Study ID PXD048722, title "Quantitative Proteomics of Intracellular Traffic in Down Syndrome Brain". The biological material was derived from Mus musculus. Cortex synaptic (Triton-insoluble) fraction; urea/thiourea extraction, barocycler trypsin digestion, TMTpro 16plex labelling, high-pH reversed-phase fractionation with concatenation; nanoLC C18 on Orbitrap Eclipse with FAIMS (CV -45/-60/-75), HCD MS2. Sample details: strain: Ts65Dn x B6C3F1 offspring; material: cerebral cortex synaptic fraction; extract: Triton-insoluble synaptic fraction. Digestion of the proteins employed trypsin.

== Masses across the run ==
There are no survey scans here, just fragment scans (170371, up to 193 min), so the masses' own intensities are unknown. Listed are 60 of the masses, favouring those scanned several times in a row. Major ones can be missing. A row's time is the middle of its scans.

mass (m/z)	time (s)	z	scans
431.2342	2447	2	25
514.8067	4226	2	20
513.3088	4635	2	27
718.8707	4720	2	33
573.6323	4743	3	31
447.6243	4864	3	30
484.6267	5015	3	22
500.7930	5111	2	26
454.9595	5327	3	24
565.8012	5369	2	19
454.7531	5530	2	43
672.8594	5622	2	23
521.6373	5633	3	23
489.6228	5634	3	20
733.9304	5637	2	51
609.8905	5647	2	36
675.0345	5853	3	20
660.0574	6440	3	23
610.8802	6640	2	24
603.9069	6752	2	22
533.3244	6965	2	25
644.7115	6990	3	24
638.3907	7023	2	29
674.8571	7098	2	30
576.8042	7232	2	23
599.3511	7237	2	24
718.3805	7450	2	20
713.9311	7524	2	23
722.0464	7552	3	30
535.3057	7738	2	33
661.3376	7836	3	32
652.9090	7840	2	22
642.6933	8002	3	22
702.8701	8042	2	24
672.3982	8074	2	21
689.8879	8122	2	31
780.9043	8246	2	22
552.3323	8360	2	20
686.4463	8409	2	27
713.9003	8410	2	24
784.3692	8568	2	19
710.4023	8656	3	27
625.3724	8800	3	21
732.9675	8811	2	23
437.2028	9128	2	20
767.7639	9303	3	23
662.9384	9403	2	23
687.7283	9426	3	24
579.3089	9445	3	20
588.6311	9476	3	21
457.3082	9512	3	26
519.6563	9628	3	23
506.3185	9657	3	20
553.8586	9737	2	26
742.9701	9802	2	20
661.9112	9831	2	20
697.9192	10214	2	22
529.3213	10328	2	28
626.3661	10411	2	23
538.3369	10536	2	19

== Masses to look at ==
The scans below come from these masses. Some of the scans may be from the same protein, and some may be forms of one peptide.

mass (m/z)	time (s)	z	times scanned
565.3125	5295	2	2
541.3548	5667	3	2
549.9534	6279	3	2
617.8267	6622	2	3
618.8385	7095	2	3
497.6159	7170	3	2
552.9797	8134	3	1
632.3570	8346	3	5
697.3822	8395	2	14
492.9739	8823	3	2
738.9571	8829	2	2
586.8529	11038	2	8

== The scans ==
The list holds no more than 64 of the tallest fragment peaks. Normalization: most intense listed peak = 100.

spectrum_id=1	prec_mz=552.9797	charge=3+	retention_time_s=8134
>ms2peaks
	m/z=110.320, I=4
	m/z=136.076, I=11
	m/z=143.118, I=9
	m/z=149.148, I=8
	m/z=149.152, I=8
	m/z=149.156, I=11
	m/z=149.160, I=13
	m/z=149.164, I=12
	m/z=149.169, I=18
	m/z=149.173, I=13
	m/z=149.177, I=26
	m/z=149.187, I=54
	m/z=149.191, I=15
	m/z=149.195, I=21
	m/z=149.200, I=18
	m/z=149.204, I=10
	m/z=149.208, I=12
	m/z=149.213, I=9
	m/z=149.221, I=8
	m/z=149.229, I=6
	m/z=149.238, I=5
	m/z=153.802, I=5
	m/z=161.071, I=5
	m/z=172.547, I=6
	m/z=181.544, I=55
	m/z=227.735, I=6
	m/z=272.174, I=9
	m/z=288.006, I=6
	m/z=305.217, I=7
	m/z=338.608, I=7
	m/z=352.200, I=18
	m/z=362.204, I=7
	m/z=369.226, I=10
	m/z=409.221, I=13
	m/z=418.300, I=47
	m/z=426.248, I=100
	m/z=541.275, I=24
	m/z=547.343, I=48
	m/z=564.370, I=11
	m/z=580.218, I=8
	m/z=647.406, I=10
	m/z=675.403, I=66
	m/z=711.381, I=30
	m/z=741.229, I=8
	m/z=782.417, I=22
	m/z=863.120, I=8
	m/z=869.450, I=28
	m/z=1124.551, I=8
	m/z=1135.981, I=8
Identified fragments: 272.17 = y2, 369.23 = y3, 426.25 = y4, 541.28 = y5, 711.38 = y7, 782.42 = y8, 869.45 = y9, 418.30 = b1, 547.34 = b2, 675.40 = b3, 352.20 = y3-NH3, 409.22 = y4-NH3, 647.41 = a3, 305.22 = tag ion
Proposed peptides:
#1 (+304.21)-LEQLSAGLDGPPR (almost certain, 99%)

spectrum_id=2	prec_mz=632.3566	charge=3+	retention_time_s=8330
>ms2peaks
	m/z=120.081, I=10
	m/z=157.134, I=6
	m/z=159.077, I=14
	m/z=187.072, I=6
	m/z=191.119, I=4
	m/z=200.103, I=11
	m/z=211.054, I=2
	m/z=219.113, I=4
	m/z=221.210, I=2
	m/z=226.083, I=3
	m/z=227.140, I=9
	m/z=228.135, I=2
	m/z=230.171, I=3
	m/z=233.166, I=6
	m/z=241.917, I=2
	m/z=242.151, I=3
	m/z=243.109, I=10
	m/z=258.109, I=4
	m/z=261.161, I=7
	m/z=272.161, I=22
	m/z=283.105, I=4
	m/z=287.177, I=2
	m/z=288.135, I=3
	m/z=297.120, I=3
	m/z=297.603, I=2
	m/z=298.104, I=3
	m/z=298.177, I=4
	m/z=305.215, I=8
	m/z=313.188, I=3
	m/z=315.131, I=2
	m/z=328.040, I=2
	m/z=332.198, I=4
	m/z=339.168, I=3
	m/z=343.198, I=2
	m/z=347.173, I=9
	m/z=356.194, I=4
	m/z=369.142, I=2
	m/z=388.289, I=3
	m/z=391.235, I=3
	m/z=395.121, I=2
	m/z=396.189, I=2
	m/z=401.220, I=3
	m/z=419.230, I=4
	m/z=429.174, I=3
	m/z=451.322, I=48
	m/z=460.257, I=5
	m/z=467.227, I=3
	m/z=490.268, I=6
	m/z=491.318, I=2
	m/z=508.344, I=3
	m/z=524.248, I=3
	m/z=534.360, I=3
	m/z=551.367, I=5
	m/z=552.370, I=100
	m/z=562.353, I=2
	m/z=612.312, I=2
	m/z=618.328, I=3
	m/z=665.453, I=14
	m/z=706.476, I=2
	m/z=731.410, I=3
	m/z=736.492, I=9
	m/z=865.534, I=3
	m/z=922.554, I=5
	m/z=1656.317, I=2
Identified fragments: 451.32 = y1, 552.37 = y2, 665.45 = y3, 736.49 = y4, 865.53 = y5, 922.55 = y6, 159.08 = b2, 272.16 = b3, 419.23 = b4, 490.27 = b5, 618.33 = b6, 731.41 = b7, 534.36 = y2-H2O, 401.22 = b4-H2O, 391.24 = a4, 187.07 = int GE, 191.12 = int FA-CO, 200.10 = int AQ, 219.11 = int FA, 228.14 = int LN, 233.17 = int LF-CO, 242.15 = int QL, 243.11 = int NQ, 258.11 = int GEA, 261.16 = int LF, 297.12 = int QGE-H2O, 313.19 = int AQL, 315.13 = int QGE, 332.20 = int ALF, 347.17 = int FAQ, 356.19 = int QLN, 429.17 = int NQGE, 460.26 = int LFAQ, 120.08 = imm F, 305.22 = tag ion
Proposed peptides:
#1 SALFAQLNQGEAITK(+304.21) (almost certain, 99%)

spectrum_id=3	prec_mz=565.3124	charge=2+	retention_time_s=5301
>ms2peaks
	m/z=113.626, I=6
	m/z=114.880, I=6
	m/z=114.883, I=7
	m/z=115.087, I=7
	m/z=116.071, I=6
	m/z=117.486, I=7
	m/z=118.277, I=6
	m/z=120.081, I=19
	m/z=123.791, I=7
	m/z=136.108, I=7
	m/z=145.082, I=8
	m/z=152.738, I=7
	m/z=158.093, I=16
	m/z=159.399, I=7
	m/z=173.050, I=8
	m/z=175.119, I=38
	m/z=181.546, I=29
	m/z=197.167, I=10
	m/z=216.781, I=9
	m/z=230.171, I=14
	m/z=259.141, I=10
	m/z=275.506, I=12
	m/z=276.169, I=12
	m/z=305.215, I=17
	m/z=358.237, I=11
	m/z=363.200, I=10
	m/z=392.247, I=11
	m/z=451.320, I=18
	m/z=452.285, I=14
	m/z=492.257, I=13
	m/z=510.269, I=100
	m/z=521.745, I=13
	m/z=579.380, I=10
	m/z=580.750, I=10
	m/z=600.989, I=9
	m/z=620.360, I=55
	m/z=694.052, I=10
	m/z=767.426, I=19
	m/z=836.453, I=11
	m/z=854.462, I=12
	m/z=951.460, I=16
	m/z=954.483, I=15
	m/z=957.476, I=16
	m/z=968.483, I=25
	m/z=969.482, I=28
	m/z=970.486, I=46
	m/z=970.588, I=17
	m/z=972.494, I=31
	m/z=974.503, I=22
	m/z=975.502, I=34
Identified fragments: 175.12 = y1, 276.17 = y2, 363.20 = y3, 510.27 = y4, 392.25 = b1, 620.36 = b3, 767.43 = b4, 854.46 = b5, 158.09 = y1-NH3, 259.14 = y2-NH3, 492.26 = y4-H2O, 836.45 = b5-H2O, 120.08 = imm F, 305.22 = tag ion
Proposed peptides:
#1 (+304.21)-SLDFSTR (almost certain, 98%)

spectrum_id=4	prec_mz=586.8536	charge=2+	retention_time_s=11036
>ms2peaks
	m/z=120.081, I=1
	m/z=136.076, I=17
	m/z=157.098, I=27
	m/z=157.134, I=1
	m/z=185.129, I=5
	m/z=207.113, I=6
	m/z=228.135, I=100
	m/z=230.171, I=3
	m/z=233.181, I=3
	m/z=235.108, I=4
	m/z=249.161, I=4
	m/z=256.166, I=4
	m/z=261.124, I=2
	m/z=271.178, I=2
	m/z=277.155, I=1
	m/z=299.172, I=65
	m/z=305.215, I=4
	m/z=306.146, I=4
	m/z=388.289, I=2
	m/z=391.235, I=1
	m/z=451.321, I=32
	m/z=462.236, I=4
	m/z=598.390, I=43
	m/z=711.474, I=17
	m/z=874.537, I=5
Identified fragments: 451.32 = y1, 598.39 = y2, 711.47 = y3, 874.54 = y4, 228.14 = b2, 299.17 = b3, 462.24 = b4, 271.18 = a3, 207.11 = int AY-CO, 235.11 = int AY, 249.16 = int YI-CO, 277.16 = int YI, 120.08 = imm F, 136.08 = imm Y, 305.22 = tag ion
Proposed peptides:
#1 QVAYIFK(+304.21) (almost certain, 98%)

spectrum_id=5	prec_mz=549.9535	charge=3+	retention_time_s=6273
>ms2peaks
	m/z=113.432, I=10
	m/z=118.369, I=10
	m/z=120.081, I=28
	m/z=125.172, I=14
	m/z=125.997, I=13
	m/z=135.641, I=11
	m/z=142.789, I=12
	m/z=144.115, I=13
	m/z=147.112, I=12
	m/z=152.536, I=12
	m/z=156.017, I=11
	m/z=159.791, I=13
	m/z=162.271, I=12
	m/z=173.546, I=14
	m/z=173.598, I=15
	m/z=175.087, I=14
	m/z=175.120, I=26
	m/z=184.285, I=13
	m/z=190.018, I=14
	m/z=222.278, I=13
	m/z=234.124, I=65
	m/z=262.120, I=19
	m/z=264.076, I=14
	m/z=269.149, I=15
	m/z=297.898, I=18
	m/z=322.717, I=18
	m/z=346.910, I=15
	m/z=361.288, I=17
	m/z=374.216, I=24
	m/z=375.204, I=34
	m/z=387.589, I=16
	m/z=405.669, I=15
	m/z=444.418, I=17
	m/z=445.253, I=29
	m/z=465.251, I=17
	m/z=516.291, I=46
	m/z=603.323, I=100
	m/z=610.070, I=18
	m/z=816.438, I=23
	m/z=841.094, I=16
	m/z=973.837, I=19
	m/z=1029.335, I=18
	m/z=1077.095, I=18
Identified fragments: -
Proposed peptides: no peptide assigned

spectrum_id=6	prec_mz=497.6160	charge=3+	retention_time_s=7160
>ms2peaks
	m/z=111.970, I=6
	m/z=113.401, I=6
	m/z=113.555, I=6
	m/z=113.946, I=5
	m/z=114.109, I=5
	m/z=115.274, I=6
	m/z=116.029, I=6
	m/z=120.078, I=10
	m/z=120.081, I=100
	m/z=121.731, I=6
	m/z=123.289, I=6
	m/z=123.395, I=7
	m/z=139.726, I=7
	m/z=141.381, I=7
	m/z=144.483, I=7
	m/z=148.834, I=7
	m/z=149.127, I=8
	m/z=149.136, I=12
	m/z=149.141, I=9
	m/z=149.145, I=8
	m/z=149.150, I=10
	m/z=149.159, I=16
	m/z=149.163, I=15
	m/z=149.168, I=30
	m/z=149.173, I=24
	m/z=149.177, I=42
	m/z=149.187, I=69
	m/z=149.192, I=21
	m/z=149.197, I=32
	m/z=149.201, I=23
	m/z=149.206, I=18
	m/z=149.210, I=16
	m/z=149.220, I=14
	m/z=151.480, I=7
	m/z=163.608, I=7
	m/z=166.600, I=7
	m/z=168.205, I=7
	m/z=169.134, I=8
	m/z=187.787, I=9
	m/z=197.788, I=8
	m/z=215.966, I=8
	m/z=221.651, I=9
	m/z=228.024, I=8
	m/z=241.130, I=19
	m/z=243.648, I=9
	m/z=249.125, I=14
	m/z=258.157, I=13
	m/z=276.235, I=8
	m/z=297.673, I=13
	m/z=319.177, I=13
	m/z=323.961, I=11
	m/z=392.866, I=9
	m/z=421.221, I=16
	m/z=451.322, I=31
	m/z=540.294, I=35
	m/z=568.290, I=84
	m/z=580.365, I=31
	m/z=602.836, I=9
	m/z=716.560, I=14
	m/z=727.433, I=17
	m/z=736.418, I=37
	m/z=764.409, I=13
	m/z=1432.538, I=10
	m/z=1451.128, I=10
Identified fragments: 451.32 = y1, 580.37 = y2, 727.43 = y3, 258.16 = b2, 421.22 = b3, 568.29 = b4, 764.41 = b6, 241.13 = b2-NH3, 540.29 = a4, 736.42 = a6, 120.08 = imm F
Proposed peptides:
#1 TRYFPVFEK(+304.21) (almost certain, 99%)

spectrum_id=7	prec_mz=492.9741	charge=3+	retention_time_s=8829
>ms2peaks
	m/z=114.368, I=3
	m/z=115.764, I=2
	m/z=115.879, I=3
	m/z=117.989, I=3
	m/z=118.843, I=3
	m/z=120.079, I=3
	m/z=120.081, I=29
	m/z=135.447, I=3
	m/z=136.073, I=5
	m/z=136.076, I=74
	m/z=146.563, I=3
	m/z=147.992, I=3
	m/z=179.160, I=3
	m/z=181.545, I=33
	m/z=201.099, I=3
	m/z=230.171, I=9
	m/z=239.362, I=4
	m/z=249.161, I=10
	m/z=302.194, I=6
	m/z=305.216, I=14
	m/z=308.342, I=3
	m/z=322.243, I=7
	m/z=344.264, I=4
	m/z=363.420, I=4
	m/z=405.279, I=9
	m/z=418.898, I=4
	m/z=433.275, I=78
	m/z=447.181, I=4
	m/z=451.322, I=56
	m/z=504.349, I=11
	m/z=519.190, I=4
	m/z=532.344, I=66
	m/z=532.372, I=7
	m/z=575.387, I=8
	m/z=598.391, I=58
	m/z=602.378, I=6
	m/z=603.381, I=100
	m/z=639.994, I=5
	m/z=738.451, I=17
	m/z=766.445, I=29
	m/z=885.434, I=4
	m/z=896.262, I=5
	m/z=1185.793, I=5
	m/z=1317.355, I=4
Relative to scan 4, this peptide measures about 304.21 Da heavier. Shared peaks include scan 4's y1 and y2. Shifted by that mass: that scan's b2 to 532.34, b3 to 603.38, b4 to 766.45.
Identified fragments: 451.32 = y1, 598.39 = y2, 433.28 = b1, 532.34 = b2, 603.38 = b3, 766.45 = b4, 405.28 = a1, 504.35 = a2, 575.39 = a3, 738.45 = a4, 120.08 = imm F, 136.08 = imm Y, 305.22 = tag ion
Proposed peptides:
#1 (+304.21)-QVAYIFK(+304.21) (almost certain, 99%)

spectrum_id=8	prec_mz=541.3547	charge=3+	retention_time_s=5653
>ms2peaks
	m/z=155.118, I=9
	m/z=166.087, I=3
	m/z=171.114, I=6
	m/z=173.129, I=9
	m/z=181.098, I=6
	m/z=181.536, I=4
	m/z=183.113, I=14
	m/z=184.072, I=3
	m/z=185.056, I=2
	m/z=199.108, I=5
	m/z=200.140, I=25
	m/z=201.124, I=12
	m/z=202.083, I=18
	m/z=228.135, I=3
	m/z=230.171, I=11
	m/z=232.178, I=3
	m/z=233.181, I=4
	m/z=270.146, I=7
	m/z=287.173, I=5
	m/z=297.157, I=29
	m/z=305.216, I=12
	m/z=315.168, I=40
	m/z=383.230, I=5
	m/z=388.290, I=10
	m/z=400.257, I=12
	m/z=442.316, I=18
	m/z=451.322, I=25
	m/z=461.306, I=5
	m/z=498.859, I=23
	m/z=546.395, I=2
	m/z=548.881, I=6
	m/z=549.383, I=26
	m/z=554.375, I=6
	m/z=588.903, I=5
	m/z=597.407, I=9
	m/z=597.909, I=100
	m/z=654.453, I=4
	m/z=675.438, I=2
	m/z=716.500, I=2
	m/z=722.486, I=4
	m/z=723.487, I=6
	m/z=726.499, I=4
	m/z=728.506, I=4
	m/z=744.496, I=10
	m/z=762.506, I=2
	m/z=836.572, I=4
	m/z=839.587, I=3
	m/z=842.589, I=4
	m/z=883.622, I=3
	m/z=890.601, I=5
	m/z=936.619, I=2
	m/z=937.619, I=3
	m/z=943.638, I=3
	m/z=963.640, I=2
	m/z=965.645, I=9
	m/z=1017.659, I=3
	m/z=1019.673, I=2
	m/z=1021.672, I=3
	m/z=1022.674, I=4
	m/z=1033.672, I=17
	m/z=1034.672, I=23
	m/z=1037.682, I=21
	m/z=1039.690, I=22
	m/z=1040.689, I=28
Identified fragments: 451.32 = y1, 883.62 = y2, 442.32 = y2²⁺, 498.86 = y3²⁺, 549.38 = y4²⁺, 597.91 = y5²⁺, 654.45 = y6²⁺, 201.12 = b2, 315.17 = b3, 588.90 = y5-H2O²⁺, 183.11 = b2-H2O, 297.16 = b3-H2O, 173.13 = a2, 287.17 = a3, 171.11 = int PT-CO, 181.10 = int PT-H2O, 184.07 = int SN-H2O, 199.11 = int PT, 200.14 = int NI-CO, 202.08 = int SN, 228.14 = int NI, 546.40 = int IK(+304.21), 744.50 = int PTIK(+304.21), 305.22 = tag ion
Proposed peptides:
#1 ISNIPTIK(+304.21)K(+304.21) (almost certain, 99%)

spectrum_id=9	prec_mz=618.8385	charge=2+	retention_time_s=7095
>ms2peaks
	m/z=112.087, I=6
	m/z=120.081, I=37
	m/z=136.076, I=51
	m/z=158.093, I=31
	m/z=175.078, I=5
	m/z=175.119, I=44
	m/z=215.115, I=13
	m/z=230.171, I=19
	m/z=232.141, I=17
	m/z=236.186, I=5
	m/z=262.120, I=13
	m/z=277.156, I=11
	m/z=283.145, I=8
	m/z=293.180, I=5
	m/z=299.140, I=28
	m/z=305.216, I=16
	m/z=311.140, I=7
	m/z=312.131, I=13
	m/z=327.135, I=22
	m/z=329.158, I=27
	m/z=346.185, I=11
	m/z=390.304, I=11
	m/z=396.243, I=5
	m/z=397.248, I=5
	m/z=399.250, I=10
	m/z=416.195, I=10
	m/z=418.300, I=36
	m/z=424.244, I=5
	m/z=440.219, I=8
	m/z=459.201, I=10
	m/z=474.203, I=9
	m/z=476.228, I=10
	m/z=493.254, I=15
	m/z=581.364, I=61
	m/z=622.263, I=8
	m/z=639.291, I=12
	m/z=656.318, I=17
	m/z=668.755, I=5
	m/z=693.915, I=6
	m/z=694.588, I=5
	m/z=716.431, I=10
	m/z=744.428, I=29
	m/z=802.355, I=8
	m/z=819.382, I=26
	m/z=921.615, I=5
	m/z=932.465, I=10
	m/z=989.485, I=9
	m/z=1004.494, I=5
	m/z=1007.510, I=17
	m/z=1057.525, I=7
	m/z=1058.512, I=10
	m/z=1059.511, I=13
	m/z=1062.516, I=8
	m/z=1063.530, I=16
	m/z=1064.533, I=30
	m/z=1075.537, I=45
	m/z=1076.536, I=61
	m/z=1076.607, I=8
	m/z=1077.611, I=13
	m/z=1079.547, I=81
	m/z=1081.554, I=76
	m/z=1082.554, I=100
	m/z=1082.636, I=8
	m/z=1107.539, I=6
Identified fragments: 175.12 = y1, 232.14 = y2, 346.19 = y3, 493.25 = y4, 656.32 = y5, 819.38 = y6, 418.30 = b1, 581.36 = b2, 744.43 = b3, 158.09 = y1-NH3, 215.12 = y2-NH3, 329.16 = y3-NH3, 476.23 = y4-NH3, 639.29 = y5-NH3, 802.36 = y6-NH3, 390.30 = a1, 716.43 = a3, 474.20 = int YYF, 112.09 = imm R-NH3, 120.08 = imm F, 136.08 = imm Y, 305.22 = tag ion
Proposed peptides:
#1 (+304.21)-LYYFNGR (almost certain, 99%)

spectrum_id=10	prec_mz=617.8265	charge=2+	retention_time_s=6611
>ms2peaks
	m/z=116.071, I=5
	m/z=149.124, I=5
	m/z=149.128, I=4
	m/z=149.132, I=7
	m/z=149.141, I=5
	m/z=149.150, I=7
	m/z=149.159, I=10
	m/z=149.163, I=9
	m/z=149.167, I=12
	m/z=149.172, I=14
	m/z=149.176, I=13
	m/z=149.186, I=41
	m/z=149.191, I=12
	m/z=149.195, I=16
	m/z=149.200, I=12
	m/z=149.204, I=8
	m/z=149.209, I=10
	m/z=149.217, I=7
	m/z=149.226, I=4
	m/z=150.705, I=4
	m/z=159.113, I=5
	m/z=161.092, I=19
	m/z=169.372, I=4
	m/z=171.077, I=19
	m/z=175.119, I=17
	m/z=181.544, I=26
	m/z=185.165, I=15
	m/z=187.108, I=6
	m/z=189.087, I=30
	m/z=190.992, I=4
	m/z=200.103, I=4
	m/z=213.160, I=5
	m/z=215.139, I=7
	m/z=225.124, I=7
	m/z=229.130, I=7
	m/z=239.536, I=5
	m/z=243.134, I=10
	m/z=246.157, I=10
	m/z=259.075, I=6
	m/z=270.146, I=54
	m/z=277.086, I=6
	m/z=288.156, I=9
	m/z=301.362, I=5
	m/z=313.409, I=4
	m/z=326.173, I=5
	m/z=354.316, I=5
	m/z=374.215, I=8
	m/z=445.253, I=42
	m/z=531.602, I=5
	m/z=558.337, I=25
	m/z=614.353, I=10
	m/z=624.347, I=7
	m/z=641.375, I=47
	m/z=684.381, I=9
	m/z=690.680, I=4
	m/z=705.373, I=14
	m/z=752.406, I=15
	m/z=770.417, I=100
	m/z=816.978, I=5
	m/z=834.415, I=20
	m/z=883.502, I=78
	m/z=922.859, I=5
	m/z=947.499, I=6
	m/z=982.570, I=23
Identified fragments: -
Proposed peptides: no confident match

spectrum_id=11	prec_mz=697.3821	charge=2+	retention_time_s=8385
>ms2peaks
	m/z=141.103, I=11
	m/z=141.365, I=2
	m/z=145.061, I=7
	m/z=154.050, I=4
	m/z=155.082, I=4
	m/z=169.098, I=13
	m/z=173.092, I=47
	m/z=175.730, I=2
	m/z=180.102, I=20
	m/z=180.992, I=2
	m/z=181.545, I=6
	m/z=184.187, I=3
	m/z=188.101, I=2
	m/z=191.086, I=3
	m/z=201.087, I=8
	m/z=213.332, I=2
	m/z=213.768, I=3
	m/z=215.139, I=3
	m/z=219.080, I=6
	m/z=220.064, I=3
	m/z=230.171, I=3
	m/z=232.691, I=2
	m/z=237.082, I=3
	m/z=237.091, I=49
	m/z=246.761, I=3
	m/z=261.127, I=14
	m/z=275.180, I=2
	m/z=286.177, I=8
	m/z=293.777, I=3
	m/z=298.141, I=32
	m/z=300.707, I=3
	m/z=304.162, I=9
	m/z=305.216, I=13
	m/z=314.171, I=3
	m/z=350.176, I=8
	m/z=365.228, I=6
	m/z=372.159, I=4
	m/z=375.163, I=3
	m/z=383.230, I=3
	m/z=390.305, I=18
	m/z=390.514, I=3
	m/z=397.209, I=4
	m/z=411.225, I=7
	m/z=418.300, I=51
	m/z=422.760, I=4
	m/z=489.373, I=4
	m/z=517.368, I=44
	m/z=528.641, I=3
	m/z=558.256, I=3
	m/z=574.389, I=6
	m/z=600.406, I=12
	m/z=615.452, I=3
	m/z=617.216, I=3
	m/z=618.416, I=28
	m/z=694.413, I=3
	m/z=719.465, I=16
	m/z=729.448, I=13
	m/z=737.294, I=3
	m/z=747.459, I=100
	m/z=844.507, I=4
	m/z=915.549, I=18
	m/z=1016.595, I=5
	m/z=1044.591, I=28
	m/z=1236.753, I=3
Identified fragments: 237.09 = y2, 350.18 = y3, 418.30 = b1, 517.37 = b2, 618.42 = b3, 747.46 = b4, 844.51 = b5, 915.55 = b6, 1044.59 = b7, 173.09 = y2-CH4SO, 219.08 = y2-H2O, 286.18 = y3-CH4SO, 600.41 = b3-H2O, 729.45 = b4-H2O, 390.31 = a1, 489.37 = a2, 719.47 = a4, 1016.60 = a7, 141.10 = int PA-CO, 169.10 = int PA, 201.09 = int AE, 261.13 = int IM(+15.99), 298.14 = int EPA, 314.17 = int AEI, 411.23 = int PAEI, 305.22 = tag ion
Proposed peptides:
#1 (+304.21)-LVTEPAEIM(+15.99)A (almost certain, 99%)

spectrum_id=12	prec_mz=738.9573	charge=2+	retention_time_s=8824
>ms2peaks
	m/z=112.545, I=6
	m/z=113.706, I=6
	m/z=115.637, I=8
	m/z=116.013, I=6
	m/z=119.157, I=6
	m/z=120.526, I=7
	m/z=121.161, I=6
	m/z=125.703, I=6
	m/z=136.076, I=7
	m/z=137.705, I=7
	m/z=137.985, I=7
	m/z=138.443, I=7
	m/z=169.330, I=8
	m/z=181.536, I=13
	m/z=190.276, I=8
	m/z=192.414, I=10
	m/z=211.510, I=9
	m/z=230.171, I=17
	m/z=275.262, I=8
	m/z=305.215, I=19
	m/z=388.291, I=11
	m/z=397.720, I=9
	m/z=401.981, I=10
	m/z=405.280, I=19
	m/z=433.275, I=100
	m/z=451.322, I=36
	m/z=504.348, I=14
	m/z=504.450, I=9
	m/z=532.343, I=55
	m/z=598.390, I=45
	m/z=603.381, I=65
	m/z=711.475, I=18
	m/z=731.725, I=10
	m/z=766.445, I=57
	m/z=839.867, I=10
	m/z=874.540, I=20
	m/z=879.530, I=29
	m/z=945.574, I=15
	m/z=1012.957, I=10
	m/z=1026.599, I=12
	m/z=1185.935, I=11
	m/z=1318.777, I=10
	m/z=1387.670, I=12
Same neutral mass as scan 7, at another charge and at about the same time. Recurring here: that scan's b1, b2, b3, b4, y1 and y2.
Identified fragments: 451.32 = y1, 598.39 = y2, 711.48 = y3, 874.54 = y4, 945.57 = y5, 433.28 = b1, 532.34 = b2, 603.38 = b3, 766.45 = b4, 879.53 = b5, 1026.60 = b6, 405.28 = a1, 504.35 = a2, 136.08 = imm Y, 305.22 = tag ion
Proposed peptides:
#1 (+304.21)-QVAYIFK(+304.21) (almost certain, 99%)

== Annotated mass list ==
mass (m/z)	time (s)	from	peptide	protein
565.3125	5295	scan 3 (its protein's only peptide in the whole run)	(+304.21)-SLDFSTR	Shc3 (rests on one peptide)
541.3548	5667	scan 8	ISNIPTIK(+304.21)K(+304.21)	Gsta4
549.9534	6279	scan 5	not assigned	-
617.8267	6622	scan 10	not assigned	-
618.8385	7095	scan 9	(+304.21)-LYYFNGR	Gsta4
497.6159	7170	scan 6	TRYFPVFEK(+304.21)	Gsta4
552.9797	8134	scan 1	(+304.21)-LEQLSAGLDGPPR	Cap2
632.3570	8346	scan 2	SALFAQLNQGEAITK(+304.21)	Cap2
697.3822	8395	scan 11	(+304.21)-LVTEPAEIM(+15.99)A	Cap2
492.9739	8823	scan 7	(+304.21)-QVAYIFK(+304.21)	Cap2
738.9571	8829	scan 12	(+304.21)-QVAYIFK(+304.21)	Cap2
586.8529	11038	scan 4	QVAYIFK(+304.21)	Cap2

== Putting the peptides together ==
- Scans 1, 2, 4, 7, 11 and 12: 4 peptides of Adenylyl cyclase-associated protein 2 (Cap2, Q9CYT6). These scans cover residues 18-30, 261-275, 351-357 and 467-476 of its 476 residues.
- Scans 6, 8 and 9: 3 peptides of Glutathione S-transferase A4 (Gsta4, P24472). These scans cover residues 7-13, 130-138 and 188-196 of its 222 residues.